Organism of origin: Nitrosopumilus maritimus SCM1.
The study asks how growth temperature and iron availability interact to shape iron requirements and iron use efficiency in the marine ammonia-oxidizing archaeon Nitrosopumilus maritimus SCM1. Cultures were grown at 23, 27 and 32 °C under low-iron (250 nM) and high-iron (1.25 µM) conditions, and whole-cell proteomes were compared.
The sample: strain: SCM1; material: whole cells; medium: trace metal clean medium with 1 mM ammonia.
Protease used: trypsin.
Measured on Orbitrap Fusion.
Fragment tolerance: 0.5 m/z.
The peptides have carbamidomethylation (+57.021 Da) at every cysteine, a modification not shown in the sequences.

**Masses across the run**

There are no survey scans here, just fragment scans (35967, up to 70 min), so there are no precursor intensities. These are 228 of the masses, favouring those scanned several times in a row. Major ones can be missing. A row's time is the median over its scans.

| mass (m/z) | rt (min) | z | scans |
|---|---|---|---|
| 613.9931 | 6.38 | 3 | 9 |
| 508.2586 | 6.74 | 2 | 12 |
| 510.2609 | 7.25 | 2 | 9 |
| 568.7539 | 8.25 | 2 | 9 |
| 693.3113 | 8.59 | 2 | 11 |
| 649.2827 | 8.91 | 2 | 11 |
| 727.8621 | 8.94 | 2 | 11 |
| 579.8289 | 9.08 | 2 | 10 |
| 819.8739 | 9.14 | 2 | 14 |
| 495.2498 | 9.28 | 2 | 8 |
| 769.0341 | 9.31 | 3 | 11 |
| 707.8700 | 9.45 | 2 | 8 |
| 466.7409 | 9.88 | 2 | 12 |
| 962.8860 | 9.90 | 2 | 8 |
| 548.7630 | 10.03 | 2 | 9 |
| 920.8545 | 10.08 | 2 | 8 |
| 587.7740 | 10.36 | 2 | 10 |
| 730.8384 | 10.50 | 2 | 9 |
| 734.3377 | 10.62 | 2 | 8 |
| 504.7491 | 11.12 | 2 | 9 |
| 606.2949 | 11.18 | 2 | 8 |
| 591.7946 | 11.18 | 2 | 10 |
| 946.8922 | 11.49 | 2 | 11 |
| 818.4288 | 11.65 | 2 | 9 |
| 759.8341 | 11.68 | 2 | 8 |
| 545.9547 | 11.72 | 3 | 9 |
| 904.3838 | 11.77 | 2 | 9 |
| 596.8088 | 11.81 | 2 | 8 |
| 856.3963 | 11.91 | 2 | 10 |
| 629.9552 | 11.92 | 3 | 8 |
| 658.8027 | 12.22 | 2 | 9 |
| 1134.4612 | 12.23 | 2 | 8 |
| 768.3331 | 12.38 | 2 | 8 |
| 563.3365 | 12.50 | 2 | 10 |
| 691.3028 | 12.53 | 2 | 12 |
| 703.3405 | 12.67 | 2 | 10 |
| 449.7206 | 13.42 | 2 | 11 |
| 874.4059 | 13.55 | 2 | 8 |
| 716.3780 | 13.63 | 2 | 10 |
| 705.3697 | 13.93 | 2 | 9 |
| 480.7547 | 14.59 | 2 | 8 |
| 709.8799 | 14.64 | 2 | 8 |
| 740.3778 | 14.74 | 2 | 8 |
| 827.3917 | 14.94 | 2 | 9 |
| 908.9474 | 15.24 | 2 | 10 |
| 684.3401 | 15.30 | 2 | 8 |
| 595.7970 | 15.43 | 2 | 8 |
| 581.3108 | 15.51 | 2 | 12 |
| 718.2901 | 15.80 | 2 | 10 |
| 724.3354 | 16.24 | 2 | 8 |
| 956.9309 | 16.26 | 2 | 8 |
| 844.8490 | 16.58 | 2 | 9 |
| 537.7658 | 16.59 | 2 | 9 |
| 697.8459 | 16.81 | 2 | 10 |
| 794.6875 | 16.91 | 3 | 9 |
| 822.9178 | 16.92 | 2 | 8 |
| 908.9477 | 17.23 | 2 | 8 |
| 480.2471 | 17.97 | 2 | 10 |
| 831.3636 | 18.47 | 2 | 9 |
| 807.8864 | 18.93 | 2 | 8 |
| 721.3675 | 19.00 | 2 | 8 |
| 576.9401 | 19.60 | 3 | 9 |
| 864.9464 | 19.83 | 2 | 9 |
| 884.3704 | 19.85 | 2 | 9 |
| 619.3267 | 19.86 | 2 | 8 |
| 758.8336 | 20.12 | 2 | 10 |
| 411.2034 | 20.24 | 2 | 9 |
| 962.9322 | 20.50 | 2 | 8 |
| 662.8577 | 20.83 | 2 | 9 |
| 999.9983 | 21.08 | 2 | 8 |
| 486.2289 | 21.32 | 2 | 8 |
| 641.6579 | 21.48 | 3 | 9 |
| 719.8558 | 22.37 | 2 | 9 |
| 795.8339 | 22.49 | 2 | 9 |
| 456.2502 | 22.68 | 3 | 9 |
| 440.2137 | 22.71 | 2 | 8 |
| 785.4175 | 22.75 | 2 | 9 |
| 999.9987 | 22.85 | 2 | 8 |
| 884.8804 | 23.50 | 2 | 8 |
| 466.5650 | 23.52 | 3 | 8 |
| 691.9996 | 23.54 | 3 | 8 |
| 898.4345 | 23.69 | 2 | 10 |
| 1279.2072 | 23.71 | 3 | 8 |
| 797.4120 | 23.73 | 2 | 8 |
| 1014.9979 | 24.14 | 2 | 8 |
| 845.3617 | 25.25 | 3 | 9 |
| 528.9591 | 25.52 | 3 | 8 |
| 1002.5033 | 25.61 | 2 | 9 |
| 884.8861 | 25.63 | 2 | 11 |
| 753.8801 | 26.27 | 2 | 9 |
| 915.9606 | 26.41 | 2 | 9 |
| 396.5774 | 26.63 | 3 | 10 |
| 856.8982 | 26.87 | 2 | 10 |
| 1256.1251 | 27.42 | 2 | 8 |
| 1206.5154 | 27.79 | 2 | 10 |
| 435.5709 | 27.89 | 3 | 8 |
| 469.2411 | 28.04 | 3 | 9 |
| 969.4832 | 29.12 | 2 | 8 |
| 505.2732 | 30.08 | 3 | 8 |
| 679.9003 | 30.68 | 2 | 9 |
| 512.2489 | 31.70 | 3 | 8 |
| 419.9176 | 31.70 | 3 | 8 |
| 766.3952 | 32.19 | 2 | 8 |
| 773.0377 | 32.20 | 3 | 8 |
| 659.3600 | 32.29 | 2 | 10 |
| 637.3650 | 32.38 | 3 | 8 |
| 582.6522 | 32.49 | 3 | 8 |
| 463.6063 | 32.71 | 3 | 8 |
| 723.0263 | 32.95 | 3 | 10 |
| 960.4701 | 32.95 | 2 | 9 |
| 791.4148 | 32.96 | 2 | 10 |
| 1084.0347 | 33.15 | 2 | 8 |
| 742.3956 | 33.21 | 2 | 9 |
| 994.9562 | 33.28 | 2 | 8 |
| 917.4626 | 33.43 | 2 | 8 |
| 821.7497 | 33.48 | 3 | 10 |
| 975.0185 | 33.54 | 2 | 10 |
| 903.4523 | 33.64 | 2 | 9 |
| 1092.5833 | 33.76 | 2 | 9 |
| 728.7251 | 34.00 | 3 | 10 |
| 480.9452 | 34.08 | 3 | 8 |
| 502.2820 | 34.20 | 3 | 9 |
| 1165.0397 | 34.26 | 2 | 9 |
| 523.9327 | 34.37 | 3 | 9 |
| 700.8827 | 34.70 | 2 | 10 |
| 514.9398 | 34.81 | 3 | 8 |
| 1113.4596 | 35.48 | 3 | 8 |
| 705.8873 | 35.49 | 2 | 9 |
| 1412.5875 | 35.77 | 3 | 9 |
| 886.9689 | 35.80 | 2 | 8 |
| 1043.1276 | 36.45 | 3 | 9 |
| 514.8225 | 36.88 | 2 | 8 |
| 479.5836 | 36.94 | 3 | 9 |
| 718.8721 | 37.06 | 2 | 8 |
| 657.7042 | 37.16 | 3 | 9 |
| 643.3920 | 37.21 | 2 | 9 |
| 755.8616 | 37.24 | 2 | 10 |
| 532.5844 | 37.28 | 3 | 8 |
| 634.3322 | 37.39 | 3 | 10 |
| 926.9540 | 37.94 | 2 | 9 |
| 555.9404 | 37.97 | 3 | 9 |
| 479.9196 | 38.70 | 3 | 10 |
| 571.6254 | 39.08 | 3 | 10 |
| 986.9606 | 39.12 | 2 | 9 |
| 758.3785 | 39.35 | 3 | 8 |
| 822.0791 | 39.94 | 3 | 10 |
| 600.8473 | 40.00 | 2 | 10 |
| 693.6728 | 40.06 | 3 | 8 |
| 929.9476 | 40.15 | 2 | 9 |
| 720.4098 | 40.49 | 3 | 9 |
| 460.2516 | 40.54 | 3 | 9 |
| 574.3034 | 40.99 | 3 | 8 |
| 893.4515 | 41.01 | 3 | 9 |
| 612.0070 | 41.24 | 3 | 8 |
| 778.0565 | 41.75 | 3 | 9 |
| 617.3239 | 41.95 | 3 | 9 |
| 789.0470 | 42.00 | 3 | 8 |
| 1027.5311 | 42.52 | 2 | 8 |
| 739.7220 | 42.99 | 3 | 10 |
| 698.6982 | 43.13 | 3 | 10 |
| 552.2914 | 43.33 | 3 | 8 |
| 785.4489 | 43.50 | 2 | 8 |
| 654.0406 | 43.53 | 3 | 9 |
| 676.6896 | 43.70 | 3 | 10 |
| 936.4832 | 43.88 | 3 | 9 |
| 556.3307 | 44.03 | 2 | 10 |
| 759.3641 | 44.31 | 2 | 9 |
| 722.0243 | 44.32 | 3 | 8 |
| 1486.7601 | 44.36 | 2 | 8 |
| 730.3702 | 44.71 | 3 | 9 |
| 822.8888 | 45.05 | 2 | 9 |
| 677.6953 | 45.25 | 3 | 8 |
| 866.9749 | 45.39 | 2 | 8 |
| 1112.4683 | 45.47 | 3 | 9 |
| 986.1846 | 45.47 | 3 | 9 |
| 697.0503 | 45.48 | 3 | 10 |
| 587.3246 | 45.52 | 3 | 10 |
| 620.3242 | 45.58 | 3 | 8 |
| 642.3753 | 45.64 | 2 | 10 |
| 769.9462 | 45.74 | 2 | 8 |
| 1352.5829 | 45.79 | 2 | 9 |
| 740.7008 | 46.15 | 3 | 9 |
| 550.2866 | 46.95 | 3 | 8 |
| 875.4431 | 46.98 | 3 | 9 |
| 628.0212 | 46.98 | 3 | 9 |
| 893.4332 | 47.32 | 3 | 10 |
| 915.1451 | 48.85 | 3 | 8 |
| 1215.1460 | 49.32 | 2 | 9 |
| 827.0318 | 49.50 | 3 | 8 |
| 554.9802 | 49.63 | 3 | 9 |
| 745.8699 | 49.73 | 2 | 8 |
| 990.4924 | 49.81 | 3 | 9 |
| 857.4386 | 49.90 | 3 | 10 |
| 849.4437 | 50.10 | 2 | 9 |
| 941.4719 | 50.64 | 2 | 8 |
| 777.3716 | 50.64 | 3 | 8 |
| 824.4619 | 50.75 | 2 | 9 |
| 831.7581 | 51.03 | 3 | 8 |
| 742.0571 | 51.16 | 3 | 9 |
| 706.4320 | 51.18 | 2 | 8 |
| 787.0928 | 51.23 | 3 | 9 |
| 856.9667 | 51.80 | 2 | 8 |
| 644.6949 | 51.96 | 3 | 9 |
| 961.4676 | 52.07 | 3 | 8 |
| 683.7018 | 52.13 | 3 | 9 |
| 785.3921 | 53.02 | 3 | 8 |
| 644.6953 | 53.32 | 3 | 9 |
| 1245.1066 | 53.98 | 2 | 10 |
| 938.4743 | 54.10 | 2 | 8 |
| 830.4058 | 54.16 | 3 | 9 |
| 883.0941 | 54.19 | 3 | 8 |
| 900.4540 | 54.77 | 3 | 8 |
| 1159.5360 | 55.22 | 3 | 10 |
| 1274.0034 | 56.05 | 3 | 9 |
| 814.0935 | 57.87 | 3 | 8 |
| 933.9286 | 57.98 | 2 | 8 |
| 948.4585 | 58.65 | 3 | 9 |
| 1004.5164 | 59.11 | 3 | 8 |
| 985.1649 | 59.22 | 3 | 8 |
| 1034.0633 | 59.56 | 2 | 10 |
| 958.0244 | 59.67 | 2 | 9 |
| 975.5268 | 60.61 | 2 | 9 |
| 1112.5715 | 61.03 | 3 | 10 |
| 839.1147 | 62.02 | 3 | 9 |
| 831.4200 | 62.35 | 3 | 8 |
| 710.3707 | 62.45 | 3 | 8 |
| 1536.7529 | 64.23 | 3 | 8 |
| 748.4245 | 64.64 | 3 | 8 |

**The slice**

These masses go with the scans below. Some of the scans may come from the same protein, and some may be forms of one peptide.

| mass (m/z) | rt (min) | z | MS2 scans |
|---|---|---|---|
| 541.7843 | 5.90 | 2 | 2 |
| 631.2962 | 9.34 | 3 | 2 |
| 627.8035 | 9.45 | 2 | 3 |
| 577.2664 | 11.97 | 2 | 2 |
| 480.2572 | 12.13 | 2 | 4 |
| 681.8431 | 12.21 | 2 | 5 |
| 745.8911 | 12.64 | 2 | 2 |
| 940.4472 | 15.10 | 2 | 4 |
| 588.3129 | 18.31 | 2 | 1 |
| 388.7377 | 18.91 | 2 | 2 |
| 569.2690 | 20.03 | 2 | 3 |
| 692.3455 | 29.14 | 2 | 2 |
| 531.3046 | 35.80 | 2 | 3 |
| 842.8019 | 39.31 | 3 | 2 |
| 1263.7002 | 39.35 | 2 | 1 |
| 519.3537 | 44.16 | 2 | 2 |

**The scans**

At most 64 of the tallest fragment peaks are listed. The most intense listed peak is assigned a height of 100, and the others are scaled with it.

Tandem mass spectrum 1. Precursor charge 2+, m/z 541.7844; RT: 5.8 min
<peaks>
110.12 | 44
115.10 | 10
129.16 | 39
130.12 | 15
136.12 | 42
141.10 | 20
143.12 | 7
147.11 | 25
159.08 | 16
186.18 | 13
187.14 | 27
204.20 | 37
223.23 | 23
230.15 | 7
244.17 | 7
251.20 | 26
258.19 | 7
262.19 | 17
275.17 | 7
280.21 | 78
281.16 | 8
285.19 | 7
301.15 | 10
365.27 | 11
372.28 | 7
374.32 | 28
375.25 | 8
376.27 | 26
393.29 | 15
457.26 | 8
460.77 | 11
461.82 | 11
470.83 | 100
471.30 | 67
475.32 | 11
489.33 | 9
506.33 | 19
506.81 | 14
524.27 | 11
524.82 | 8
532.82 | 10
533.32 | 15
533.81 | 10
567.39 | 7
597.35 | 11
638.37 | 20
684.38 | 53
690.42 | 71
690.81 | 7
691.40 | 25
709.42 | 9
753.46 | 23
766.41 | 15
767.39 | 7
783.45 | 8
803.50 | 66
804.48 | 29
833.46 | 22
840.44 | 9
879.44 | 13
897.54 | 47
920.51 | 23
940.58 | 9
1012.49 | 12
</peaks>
Peptide matches: {"AAHLSNDGLGK": "99%"}
From: K(+)-insensitive pyrophosphate-energized proton pump (hppA, A9A1E8)
Fragment assignments: 110.12: imm H; 115.10: a2; 129.16: y1-H2O; 143.12: b2; 147.11: y1; 186.18: y2-H2O; 187.14: y2-NH3; 204.20: y2; 262.19: b3-H2O; 280.21: b3; 365.27: a4; 374.32: y4; 393.29: b4; 470.83: y9^2+; 489.33: y5; 506.33: y10^2+; 532.82: p-H2O^2+; 690.42: y7; 709.42: b7; 766.41: b8; 767.39: b8 isotope; 803.50: y8; 804.48: y8 isotope; 879.44: b9; 940.58: y9

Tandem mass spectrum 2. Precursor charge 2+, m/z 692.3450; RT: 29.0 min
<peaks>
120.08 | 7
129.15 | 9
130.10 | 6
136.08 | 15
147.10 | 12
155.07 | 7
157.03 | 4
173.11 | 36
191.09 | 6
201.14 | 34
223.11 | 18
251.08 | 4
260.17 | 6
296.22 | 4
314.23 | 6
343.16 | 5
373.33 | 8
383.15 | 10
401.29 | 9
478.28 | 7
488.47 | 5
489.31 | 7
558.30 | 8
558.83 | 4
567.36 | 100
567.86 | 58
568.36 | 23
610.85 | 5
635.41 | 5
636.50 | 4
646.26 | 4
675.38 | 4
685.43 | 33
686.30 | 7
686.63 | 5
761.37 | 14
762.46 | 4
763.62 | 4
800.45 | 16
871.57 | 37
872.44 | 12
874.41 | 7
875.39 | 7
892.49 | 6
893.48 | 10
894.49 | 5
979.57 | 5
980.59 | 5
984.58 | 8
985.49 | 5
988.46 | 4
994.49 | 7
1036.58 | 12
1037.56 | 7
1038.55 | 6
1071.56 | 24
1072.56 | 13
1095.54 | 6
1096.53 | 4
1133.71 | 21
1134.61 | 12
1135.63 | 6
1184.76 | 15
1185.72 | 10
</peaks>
Peptide matches: {"YSPGSEQFDILK": "99%"}
From: OBG-type G domain-containing protein (Nmar_0980, A9A3E4)
Fragment assignments: 120.08: imm F; 129.15: y1-H2O; 147.10: y1; 223.11: a2; 251.08: b2; 260.17: y2; 373.33: y3; 488.47: y4; 558.30: y10-H2O^2+; 567.36: y10^2+; 610.85: y11^2+; 635.41: y5; 874.41: y7-H2O; 892.49: y7; 979.57: y8; 994.49: b9-NH3; 1036.58: y9; 1037.56: y9 isotope; 1133.71: y10; 1134.61: y10 isotope

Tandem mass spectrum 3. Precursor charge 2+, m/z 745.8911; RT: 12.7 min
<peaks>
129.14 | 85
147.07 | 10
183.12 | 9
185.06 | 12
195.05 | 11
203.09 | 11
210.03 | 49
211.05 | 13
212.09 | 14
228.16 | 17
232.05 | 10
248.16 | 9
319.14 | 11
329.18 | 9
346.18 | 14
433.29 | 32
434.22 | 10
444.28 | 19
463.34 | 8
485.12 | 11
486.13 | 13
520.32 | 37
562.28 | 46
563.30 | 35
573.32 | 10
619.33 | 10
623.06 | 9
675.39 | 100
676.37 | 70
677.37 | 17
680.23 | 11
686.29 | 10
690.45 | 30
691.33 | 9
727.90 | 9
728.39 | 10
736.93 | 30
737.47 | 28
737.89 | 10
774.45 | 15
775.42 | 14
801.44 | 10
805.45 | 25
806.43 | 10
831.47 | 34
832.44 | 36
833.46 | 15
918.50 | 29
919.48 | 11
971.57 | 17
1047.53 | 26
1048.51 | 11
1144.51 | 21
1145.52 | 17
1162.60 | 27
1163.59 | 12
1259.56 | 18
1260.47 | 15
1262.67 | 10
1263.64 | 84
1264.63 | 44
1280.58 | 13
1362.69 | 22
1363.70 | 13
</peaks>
Peptide matches: {"KVTDEIDAVGNTTK": "99%"}
From: K(+)-insensitive pyrophosphate-energized proton pump (hppA, A9A1E8)
Fragment assignments: 129.14: y1-H2O; 147.07: y1; 228.16: b2; 248.16: y2; 329.18: b3; 444.28: b4; 463.34: y4; 520.32: y5; 573.32: b5; 619.33: y6; 686.29: b6; 690.45: y7; 691.33: y7 isotope; 736.93: p-H2O^2+; 801.44: b7; 805.45: y8; 806.43: y8 isotope; 918.50: y9; 919.48: y9 isotope; 971.57: b9; 1047.53: y10; 1048.51: y10 isotope; 1162.60: y11; 1163.59: y11 isotope; 1263.64: y12; 1264.63: y12 isotope; 1362.69: y13; 1363.70: y13 isotope

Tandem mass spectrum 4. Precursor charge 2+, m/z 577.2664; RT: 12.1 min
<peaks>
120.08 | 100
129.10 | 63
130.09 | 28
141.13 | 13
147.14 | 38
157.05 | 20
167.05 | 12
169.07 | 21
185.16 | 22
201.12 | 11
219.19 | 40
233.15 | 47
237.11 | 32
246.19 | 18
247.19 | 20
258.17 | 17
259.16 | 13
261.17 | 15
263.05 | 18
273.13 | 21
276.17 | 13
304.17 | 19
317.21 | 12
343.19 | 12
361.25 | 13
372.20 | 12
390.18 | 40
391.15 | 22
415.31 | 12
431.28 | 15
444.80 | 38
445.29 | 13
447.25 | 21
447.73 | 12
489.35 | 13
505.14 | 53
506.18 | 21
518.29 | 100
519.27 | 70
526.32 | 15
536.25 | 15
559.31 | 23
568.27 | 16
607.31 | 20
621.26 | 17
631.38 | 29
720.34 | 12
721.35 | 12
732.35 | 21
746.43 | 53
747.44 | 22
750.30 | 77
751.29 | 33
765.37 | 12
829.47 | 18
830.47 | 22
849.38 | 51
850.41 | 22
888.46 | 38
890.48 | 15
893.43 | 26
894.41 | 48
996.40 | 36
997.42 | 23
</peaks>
Peptide matches: {"EMM[+15.9949]DISNAVK": "99%"}
From: K(+)-insensitive pyrophosphate-energized proton pump (hppA, A9A1E8)
Fragment assignments: 129.10: y1-H2O; 147.14: y1; 233.15: a2; 246.19: y2; 261.17: b2; 317.21: y3; 390.18: b3-H2O; 431.28: y4; 447.25: y8^2+; 505.14: b4-H2O; 506.18: b4-H2O isotope; 518.29: y5; 568.27: p-H2O^2+; 631.38: y6; 746.43: y7; 747.44: y7 isotope; 893.43: y8

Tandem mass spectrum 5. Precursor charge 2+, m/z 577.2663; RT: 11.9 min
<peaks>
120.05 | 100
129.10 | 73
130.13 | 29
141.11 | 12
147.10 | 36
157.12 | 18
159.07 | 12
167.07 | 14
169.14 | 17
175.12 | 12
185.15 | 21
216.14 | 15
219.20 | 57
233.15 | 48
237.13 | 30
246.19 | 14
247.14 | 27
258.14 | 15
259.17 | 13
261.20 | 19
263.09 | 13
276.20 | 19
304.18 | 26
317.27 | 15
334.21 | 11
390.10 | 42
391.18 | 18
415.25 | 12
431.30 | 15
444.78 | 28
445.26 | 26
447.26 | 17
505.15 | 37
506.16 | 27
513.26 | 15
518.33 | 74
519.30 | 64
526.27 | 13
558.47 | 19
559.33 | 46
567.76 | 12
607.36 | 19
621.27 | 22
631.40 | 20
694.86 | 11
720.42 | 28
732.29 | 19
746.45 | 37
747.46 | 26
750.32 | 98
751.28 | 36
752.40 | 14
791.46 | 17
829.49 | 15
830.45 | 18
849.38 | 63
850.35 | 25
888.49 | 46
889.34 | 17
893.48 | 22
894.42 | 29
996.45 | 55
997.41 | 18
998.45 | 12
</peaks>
The same precursor as scan 4 and at about the same time. Recurring here: scan 4's y2, y3, y4, y5, y6, y7, y8 and y8^2+.
Peptide matches: {"EMM[+15.9949]DISNAVK": "99%"}
From: K(+)-insensitive pyrophosphate-energized proton pump (hppA, A9A1E8)
Fragment assignments: 129.10: y1-H2O; 147.10: y1; 233.15: a2; 246.19: y2; 261.20: b2; 317.27: y3; 390.10: b3-H2O; 431.30: y4; 447.26: y8^2+; 505.15: b4-H2O; 518.33: y5; 631.40: y6; 746.45: y7; 893.48: y8

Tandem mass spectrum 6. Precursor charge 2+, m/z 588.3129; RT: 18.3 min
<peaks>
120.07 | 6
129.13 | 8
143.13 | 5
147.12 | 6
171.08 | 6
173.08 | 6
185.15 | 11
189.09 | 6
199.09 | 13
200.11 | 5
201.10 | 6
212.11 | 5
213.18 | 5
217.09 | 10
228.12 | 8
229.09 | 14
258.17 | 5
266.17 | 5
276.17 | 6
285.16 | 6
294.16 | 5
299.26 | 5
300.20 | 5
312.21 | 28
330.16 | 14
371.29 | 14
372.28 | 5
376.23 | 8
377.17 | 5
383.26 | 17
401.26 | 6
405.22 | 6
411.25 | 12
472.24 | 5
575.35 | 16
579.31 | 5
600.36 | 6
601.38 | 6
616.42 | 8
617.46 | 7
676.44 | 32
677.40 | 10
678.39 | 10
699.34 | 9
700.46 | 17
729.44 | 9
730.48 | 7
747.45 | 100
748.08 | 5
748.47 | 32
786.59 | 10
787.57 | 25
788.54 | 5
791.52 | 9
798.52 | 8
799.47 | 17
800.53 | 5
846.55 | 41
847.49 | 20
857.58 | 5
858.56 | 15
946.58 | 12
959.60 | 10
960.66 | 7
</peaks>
Peptide matches: {"ESLVATGLEEK": "99%"}
From: OBG-type G domain-containing protein (Nmar_0980, A9A3E4)
Fragment assignments: 129.13: y1-H2O; 147.12: y1; 189.09: a2; 199.09: b2-H2O; 217.09: b2; 258.17: y2-H2O; 276.17: y2; 312.21: b3-H2O; 330.16: b3; 401.26: a4; 405.22: y3; 411.25: b4-H2O; 575.35: y5; 579.31: p-H2O^2+; 601.38: b6; 676.44: y6; 677.40: y6 isotope; 729.44: y7-H2O; 747.45: y7; 846.55: y8; 847.49: y8 isotope; 959.60: y9; 960.66: y9 isotope

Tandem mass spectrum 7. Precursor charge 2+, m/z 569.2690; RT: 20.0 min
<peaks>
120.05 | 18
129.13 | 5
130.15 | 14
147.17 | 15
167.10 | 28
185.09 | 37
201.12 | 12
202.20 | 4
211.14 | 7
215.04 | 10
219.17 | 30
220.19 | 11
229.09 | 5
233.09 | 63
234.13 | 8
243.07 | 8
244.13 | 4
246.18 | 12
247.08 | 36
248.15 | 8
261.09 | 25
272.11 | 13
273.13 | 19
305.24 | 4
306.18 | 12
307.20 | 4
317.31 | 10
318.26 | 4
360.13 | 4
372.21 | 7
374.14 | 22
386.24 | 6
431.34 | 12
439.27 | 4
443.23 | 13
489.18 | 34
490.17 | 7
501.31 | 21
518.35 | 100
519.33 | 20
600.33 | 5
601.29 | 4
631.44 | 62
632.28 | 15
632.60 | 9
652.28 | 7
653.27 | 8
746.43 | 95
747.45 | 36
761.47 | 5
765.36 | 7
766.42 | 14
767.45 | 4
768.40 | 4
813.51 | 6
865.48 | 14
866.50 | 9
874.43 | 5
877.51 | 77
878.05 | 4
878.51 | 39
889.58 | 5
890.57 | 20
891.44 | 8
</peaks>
Compared with scan 5, the neutral mass is about 15.99 Da lighter. Recurring here: scan 5's b2, y1, y2, y3, y4, y5, y6 and y7. Shifted by that mass, divided by the ion's charge: that scan's y8 to 877.51, y8^2+ to 439.27.
Peptide matches: {"EMMDISNAVK": "99%"}
From: K(+)-insensitive pyrophosphate-energized proton pump (hppA, A9A1E8)
Fragment assignments: 129.13: y1-H2O; 130.15: y1-NH3; 147.17: y1; 233.09: a2; 243.07: b2-H2O; 246.18: y2; 261.09: b2; 317.31: y3; 374.14: b3-H2O; 431.34: y4; 439.27: y8^2+; 489.18: b4-H2O; 501.31: y5-NH3; 518.35: y5; 519.33: y5 isotope; 631.44: y6; 632.28: y6 isotope; 746.43: y7; 747.45: y7 isotope; 874.43: b8-H2O; 877.51: y8

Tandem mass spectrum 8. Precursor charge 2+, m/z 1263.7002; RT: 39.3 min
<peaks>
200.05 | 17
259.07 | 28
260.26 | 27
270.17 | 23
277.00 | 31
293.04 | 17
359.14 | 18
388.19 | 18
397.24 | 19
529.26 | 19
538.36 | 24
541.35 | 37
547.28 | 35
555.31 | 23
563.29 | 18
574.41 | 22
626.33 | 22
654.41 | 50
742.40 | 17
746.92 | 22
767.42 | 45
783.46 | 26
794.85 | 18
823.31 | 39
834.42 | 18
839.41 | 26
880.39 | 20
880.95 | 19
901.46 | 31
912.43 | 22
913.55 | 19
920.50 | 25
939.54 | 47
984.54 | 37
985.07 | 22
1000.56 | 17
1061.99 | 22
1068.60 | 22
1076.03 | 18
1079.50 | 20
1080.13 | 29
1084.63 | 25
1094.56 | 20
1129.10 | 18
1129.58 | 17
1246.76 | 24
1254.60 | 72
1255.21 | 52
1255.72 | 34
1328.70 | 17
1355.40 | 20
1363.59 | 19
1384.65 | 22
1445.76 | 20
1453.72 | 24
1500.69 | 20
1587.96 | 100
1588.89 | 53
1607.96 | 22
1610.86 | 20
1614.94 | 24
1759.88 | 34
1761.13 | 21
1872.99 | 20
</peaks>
Peptide matches: {"VAVVGDIIGDPYKDTAGPALNTVIK": "99%"}
From: K(+)-insensitive pyrophosphate-energized proton pump (hppA, A9A1E8)
Fragment assignments: 260.26: y2; 270.17: b3; 359.14: y3; 541.35: b6; 574.41: y5; 626.33: a7; 654.41: b7; 767.42: b8; 880.95: y17^2+; 912.43: y9; 920.50: b19^2+; 939.54: b10; 984.54: y19-H2O^2+; 1084.63: y11; 1129.10: y22^2+; 1254.60: p-H2O^2+; 1587.96: y15; 1588.89: y15 isotope; 1614.94: b16; 1759.88: y17; 1872.99: y18

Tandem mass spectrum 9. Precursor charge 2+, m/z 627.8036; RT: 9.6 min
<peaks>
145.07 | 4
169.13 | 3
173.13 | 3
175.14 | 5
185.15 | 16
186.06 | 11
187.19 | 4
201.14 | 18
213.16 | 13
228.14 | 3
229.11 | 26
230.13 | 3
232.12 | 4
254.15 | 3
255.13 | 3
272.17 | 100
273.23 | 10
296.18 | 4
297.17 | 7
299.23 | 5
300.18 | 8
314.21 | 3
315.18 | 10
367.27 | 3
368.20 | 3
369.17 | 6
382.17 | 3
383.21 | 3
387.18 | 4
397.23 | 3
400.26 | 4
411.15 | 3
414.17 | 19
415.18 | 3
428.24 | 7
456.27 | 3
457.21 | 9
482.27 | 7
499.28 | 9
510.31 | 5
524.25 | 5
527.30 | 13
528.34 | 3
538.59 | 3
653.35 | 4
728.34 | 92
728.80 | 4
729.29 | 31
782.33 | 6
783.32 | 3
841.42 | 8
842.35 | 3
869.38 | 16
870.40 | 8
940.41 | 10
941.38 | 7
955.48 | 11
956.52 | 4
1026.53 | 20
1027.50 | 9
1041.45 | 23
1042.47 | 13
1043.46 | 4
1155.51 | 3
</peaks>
Peptide matches: {"VEANIPEDDPR": "99%"}
From: K(+)-insensitive pyrophosphate-energized proton pump (hppA, A9A1E8)
Fragment assignments: 175.14: y1; 201.14: a2; 229.11: b2; 254.15: y2-H2O; 255.13: y2-NH3; 272.17: y2 or a3; 300.18: b3; 369.17: y3-H2O; 387.18: y3; 397.23: b4-NH3; 414.17: b4; 415.18: b4 isotope; 499.28: a5; 510.31: b5-NH3; 527.30: b5; 528.34: b5 isotope; 728.34: y6; 841.42: y7; 842.35: y7 isotope; 955.48: y8; 956.52: y8 isotope; 1026.53: y9; 1027.50: y9 isotope; 1155.51: y10

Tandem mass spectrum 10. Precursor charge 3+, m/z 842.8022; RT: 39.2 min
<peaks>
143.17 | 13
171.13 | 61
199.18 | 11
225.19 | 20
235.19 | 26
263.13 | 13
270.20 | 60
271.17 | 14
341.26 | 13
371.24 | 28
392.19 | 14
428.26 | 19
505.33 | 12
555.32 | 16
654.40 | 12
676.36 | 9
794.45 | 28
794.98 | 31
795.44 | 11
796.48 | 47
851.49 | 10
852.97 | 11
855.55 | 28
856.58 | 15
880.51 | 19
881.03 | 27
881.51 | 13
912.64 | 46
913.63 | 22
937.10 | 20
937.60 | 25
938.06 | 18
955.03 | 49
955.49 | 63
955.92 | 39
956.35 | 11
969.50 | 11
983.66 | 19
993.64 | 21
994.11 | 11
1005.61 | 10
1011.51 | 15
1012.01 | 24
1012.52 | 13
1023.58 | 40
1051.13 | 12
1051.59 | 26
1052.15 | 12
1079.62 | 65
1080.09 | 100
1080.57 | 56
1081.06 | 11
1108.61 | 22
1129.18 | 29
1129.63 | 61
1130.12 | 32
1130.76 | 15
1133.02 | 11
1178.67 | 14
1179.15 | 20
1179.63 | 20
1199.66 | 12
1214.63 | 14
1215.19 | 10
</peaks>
The same neutral mass as scan 8, at another charge and at about the same time. The peaks in common include scan 8's b3, b7, y9, y17^2+ and y22^2+.
Peptide matches: {"VAVVGDIIGDPYKDTAGPALNTVIK": "99%"}
From: K(+)-insensitive pyrophosphate-energized proton pump (hppA, A9A1E8)
Fragment assignments: 143.17: a2; 171.13: b2; 270.20: b3; 341.26: y3-H2O or a4; 428.26: y8^2+; 654.40: b7; 794.45: y15^2+; 855.55: y8; 856.58: y8 isotope; 880.51: y17^2+; 912.64: y9; 913.63: y9 isotope; 937.10: y18^2+; 983.66: y10; 993.64: y19^2+; 1051.13: y20^2+; 1079.62: y21^2+; 1129.18: y22^2+; 1178.67: y23^2+; 1199.66: y12 or b12; 1214.63: y24^2+

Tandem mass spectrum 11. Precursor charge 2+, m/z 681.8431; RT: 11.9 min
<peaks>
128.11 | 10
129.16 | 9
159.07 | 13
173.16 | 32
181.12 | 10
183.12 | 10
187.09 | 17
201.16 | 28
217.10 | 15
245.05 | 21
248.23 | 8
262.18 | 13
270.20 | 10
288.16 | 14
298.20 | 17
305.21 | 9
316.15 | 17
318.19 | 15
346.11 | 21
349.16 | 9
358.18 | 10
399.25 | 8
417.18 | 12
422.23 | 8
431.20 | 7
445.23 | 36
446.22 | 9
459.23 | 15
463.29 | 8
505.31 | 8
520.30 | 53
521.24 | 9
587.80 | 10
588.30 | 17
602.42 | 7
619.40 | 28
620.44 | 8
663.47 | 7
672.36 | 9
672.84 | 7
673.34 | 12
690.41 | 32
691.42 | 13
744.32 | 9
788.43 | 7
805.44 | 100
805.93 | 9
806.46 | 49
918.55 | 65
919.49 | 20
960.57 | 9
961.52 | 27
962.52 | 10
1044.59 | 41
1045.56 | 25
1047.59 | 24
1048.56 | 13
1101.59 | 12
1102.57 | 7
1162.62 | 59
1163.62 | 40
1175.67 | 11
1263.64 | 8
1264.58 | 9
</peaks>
Relative to scan 3, this peptide measures about 128.10 Da lighter. The peaks in common include that scan's y5, y6, y7, y8, y9, y10, y11 and y12. Shifted by that mass: scan 3's b3 to 201.16 (b2 here), b4 to 316.15 (b3 here), b5 to 445.23 (b4 here).
Peptide matches: {"VTDEIDAVGNTTK": "99%"}
From: K(+)-insensitive pyrophosphate-energized proton pump (hppA, A9A1E8)
Fragment assignments: 173.16: a2; 183.12: b2-H2O; 201.16: b2; 248.23: y2; 288.16: a3; 298.20: b3-H2O; 316.15: b3; 349.16: y3; 417.18: a4; 445.23: b4; 463.29: y4; 520.30: y5; 521.24: y5 isotope; 602.42: y6-NH3; 619.40: y6; 620.44: y6 isotope; 672.36: y7-H2O; 672.84: p-H2O^2+; 690.41: y7; 691.42: y7 isotope; 744.32: b7; 788.43: y8-NH3; 805.44: y8; 918.55: y9; 919.49: y9 isotope; 1047.59: y10; 1048.56: y10 isotope; 1162.62: y11; 1163.62: y11 isotope; 1263.64: y12

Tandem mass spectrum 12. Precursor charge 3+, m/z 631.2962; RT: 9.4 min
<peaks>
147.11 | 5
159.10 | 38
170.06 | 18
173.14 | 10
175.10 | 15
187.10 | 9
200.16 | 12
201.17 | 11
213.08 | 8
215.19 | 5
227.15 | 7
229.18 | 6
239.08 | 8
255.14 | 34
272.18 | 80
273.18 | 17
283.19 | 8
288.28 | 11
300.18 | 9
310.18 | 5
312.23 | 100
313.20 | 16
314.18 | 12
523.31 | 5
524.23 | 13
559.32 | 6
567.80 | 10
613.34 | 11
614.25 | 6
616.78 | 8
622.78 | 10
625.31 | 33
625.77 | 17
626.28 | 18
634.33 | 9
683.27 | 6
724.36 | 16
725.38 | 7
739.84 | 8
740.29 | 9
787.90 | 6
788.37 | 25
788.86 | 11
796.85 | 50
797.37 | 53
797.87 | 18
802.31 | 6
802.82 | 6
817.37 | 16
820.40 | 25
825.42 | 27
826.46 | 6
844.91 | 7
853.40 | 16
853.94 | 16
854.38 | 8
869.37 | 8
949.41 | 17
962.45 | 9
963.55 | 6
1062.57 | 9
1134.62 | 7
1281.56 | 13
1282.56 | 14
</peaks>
Peptide matches: {"WINNDDTAHTVTPDHR": "99%"}
From: Blue (Type 1) copper domain protein (Nmar_1542, A9A4Y4)
Fragment assignments: 159.10: imm W; 175.10: y1; 272.18: a2; 283.19: b2-NH3; 300.18: b2; 312.23: y2; 524.23: y4; 567.80: y10^2+; 616.78: y11-NH3^2+ or y11-H2O^2+; 634.33: b11^2+; 683.27: y12^2+; 724.36: y6; 725.38: y6 isotope; 739.84: y13^2+; 787.90: y14-H2O^2+; 796.85: y14^2+; 825.42: y7; 826.46: y7 isotope; 853.40: y15^2+; 962.45: y8; 963.55: y8 isotope; 1134.62: y10

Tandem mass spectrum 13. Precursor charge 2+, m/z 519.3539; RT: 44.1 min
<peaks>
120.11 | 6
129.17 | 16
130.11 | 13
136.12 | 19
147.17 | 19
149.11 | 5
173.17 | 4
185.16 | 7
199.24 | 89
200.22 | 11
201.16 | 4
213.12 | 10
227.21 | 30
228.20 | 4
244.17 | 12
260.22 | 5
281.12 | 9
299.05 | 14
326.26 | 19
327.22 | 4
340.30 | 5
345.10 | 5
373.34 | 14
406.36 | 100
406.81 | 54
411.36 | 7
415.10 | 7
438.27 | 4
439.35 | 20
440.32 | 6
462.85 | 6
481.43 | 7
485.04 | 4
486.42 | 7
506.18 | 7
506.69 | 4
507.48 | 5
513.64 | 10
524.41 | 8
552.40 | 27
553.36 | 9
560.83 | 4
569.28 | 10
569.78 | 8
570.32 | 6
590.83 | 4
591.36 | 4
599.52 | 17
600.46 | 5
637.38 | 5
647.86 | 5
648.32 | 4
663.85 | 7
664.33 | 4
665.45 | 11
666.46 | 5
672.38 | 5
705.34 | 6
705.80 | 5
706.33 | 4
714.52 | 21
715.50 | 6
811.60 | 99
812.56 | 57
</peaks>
Peptide matches: {"ILPDLILLK": "99%"}
From: OBG-type G domain-containing protein (Nmar_0980, A9A3E4)
Fragment assignments: 129.17: y1-H2O; 147.17: y1; 199.24: a2; 227.21: b2; 260.22: y2; 373.34: y3; 406.36: y7^2+; 411.36: a4; 439.35: b4; 440.32: b4 isotope; 462.85: y8^2+; 486.42: y4; 524.41: a5; 552.40: b5; 553.36: b5 isotope; 599.52: y5; 600.46: y5 isotope; 665.45: b6; 666.46: b6 isotope; 714.52: y6; 715.50: y6 isotope; 811.60: y7; 812.56: y7 isotope

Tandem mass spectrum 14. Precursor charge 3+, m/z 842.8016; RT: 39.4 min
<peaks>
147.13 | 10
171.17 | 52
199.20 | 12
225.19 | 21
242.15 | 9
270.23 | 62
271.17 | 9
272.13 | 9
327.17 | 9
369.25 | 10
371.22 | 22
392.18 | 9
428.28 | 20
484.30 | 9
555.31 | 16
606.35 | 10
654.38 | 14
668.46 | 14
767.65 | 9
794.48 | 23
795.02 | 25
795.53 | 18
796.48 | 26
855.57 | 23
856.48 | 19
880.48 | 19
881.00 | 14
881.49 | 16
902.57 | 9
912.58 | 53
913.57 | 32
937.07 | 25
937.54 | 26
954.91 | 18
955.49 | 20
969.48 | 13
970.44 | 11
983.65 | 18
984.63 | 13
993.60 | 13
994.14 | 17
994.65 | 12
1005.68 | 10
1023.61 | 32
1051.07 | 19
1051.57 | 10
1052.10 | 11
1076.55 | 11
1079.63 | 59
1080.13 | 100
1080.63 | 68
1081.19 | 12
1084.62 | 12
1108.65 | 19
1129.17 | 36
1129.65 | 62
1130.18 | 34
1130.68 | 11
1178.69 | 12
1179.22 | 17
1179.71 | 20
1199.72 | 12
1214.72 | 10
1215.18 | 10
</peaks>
Same precursor as scan 10 and at about the same time. Shared peaks include that scan's y15^2+, y17^2+, y18^2+, y19^2+, y20^2+, y21^2+, y22^2+ and y23^2+.
Peptide matches: {"VAVVGDIIGDPYKDTAGPALNTVIK": "99%"}
From: K(+)-insensitive pyrophosphate-energized proton pump (hppA, A9A1E8)
Fragment assignments: 147.13: y1; 171.17: b2; 242.15: a3 or y2-H2O; 270.23: b3; 369.25: b4; 428.28: y8^2+; 654.38: b7; 767.65: b8; 794.48: y15^2+; 796.48: a9; 855.57: y8; 880.48: y17^2+; 912.58: y9; 913.57: y9 isotope; 937.07: y18^2+; 983.65: y10; 984.63: y10 isotope; 993.60: y19^2+; 1051.07: y20^2+; 1079.63: y21^2+; 1084.62: y11 or b22^2+; 1129.17: y22^2+; 1178.69: y23^2+; 1199.72: y12 or b12

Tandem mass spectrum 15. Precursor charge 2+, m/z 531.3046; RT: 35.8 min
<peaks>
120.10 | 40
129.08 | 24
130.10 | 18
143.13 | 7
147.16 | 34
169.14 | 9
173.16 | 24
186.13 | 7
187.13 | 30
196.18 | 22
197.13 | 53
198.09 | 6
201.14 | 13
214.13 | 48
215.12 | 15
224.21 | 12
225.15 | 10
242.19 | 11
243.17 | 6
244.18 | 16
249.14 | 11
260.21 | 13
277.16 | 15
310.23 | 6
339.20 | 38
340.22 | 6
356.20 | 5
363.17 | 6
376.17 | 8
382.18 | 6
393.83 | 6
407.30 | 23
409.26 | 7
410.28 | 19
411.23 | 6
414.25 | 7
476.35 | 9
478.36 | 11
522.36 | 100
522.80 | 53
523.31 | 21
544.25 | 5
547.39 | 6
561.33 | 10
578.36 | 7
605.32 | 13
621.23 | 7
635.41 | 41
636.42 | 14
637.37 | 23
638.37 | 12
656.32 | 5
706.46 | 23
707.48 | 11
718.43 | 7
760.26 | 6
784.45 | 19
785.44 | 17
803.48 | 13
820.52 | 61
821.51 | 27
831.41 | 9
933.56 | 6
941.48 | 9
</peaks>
Peptide matches: {"QINALDFIK": "99%"}
From: OBG-type G domain-containing protein (Nmar_0980, A9A3E4)
Fragment assignments: 120.10: imm F; 129.08: y1-H2O; 147.16: y1; 214.13: a2; 224.21: b2-H2O; 242.19: b2; 260.21: y2; 339.20: b3-NH3; 356.20: b3; 407.30: y3; 409.26: b4-H2O; 410.28: b4-NH3; 411.23: b4-NH3 isotope; 635.41: y5; 636.42: y5 isotope; 637.37: b6-H2O; 706.46: y6; 707.48: y6 isotope; 784.45: b7-H2O; 803.48: y7-NH3; 820.52: y7; 821.51: y7 isotope; 933.56: y8

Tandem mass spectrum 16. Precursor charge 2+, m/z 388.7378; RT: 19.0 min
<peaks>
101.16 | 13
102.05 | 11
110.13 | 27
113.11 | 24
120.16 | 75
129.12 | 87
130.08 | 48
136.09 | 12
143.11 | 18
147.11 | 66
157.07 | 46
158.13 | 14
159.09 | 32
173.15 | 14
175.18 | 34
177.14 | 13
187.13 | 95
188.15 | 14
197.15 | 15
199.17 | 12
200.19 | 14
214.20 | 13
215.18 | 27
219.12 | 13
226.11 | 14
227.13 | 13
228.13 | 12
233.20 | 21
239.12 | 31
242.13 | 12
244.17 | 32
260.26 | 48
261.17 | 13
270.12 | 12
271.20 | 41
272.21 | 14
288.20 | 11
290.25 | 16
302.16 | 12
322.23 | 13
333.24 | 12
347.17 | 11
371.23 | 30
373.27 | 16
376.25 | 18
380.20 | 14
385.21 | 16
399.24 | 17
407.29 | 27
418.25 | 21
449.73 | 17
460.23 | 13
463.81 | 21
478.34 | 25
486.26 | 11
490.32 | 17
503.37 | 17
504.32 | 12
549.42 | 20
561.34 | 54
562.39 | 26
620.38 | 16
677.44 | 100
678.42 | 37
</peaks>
Peptide matches: {"VGAAAFLK": "99%"}
From: K(+)-insensitive pyrophosphate-energized proton pump (hppA, A9A1E8)
Fragment assignments: 120.16: imm F; 129.12: a2; 147.11: y1; 157.07: b2; 200.19: a3; 228.13: b3; 260.26: y2; 407.29: y3; 478.34: y4; 549.42: y5; 620.38: y6; 677.44: y7; 678.42: y7 isotope

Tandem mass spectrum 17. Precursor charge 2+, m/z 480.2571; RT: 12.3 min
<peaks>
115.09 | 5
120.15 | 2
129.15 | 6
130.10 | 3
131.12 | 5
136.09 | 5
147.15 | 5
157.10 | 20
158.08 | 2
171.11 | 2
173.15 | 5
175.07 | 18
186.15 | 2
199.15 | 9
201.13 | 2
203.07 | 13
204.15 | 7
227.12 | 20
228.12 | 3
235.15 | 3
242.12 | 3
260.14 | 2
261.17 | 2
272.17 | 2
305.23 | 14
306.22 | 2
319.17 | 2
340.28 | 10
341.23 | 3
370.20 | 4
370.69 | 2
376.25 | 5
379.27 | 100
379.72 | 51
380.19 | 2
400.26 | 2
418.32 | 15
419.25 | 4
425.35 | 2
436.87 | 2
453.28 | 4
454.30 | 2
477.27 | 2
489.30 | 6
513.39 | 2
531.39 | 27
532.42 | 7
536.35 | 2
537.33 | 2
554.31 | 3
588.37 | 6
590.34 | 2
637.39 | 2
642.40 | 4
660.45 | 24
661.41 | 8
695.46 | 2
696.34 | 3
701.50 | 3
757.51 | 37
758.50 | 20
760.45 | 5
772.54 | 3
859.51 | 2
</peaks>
Peptide matches: {"SDPEILTGK": "99%"}
From: K(+)-insensitive pyrophosphate-energized proton pump (hppA, A9A1E8)
Fragment assignments: 129.15: y1-H2O; 147.15: y1; 175.07: a2; 203.07: b2; 204.15: y2; 272.17: a3; 305.23: y3; 379.27: y7^2+; 400.26: y4-H2O; 418.32: y4; 419.25: y4 isotope; 513.39: y5-H2O; 531.39: y5; 532.42: y5 isotope; 637.39: b6-H2O; 642.40: y6-H2O; 660.45: y6; 661.41: y6 isotope; 757.51: y7; 758.50: y7 isotope

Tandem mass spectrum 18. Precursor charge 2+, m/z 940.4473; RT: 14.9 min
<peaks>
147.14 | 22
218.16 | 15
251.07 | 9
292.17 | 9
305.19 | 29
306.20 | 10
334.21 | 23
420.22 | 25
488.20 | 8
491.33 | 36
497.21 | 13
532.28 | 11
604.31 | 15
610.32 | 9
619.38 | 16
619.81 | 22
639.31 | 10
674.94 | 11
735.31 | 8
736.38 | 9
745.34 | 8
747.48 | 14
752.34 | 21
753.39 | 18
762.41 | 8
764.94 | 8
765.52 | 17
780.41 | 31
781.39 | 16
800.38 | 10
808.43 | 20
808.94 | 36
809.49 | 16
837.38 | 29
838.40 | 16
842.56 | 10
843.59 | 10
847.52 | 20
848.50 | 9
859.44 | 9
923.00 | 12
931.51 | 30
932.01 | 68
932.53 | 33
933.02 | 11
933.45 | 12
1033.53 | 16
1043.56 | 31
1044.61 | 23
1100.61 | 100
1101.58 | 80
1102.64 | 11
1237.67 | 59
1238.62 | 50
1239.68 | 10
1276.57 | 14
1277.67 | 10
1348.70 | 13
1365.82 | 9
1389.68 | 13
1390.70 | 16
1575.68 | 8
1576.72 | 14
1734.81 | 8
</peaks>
Peptide matches: {"YTSYQHGPVNEIADSAK": "99%"}
From: K(+)-insensitive pyrophosphate-energized proton pump (hppA, A9A1E8)
Fragment assignments: 147.14: y1; 218.16: y2; 305.19: y3; 334.21: b3-H2O; 420.22: y4; 491.33: y5; 497.21: b4-H2O; 604.31: y6; 619.38: y12^2+; 752.34: a6; 762.41: b6-H2O; 764.94: y14^2+; 780.41: b6; 781.39: b6 isotope; 808.43: y15^2+; 837.38: b7; 838.40: b7 isotope; 847.52: y8; 848.50: y8 isotope; 931.51: p-H2O^2+; 1033.53: b9; 1043.56: y10; 1044.61: y10 isotope; 1100.61: y11; 1101.58: y11 isotope; 1237.67: y12; 1238.62: y12 isotope; 1276.57: b11; 1277.67: b11 isotope; 1348.70: y13-NH3; 1365.82: y13; 1389.68: b12; 1575.68: b14

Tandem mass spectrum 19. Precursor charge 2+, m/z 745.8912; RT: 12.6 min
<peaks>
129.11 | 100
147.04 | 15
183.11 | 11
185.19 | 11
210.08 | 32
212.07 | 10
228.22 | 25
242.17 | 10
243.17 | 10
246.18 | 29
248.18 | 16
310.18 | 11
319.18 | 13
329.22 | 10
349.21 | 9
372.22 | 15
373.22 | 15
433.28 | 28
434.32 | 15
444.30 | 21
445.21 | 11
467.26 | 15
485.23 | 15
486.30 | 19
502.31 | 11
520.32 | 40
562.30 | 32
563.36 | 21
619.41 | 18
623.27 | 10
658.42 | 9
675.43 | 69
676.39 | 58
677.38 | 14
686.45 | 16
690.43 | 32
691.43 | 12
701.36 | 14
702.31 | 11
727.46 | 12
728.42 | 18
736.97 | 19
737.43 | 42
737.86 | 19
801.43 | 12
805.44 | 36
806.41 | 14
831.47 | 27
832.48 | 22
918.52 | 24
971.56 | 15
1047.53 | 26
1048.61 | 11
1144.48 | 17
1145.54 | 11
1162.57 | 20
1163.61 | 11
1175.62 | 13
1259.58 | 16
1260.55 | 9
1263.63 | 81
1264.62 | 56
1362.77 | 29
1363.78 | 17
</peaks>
Same precursor as scan 3 and at about the same time. Shared peaks include that scan's y6, y7, y8, y9, y10, y11, y12 and y13.
Peptide matches: {"KVTDEIDAVGNTTK": "99%"}
From: K(+)-insensitive pyrophosphate-energized proton pump (hppA, A9A1E8)
Fragment assignments: 129.11: y1-H2O; 147.04: y1; 210.08: b2-H2O; 228.22: b2; 248.18: y2; 329.22: b3; 349.21: y3; 444.30: b4; 486.30: b9^2+; 502.31: y5-H2O; 520.32: y5; 619.41: y6; 658.42: a6; 686.45: b6; 690.43: y7; 691.43: y7 isotope; 736.97: p-H2O^2+; 801.43: b7; 805.44: y8; 806.41: y8 isotope; 918.52: y9; 971.56: b9; 1047.53: y10; 1048.61: y10 isotope; 1162.57: y11; 1163.61: y11 isotope; 1263.63: y12; 1264.62: y12 isotope; 1362.77: y13; 1363.78: y13 isotope

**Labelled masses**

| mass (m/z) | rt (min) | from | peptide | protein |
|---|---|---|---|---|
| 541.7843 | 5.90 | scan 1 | AAHLSNDGLGK | hppA |
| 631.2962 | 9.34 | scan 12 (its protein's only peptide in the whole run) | WINNDDTAHTVTPDHR | Blue (Type 1) copper domain protein (A9A4Y4) (rests on one peptide) |
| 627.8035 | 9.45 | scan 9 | VEANIPEDDPR | hppA |
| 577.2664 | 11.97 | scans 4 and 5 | EMM[+15.9949]DISNAVK | hppA |
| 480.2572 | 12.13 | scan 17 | SDPEILTGK | hppA |
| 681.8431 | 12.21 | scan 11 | VTDEIDAVGNTTK | hppA |
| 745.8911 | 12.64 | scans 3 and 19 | KVTDEIDAVGNTTK | hppA |
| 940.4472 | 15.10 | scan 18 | YTSYQHGPVNEIADSAK | hppA |
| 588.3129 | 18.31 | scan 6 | ESLVATGLEEK | OBG-type G domain-containing protein (A9A3E4) |
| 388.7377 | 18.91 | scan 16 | VGAAAFLK | hppA |
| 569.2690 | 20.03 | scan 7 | EMMDISNAVK | hppA |
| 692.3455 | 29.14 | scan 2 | YSPGSEQFDILK | OBG-type G domain-containing protein (A9A3E4) |
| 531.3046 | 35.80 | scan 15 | QINALDFIK | OBG-type G domain-containing protein (A9A3E4) |
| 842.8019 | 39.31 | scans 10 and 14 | VAVVGDIIGDPYKDTAGPALNTVIK | hppA |
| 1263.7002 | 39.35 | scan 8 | VAVVGDIIGDPYKDTAGPALNTVIK | hppA |
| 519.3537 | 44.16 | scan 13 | ILPDLILLK | OBG-type G domain-containing protein (A9A3E4) |

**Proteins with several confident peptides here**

- Scans 1, 3, 4, 5, 7, 8, 9, 10, 11, 14, 16, 17, 18 and 19: 9 peptides of K(+)-insensitive pyrophosphate-energized proton pump (hppA, A9A1E8). These scans cover residues 35-52, 106-116, 188-198, 331-347, 443-456, 540-548 and 636-660 of its 679 residues.
- Scans 2, 6, 13 and 15: 4 peptides of OBG-type G domain-containing protein (Nmar_0980, A9A3E4). These scans cover residues 187-197, 271-282, 290-298 and 343-351 of its 403 residues.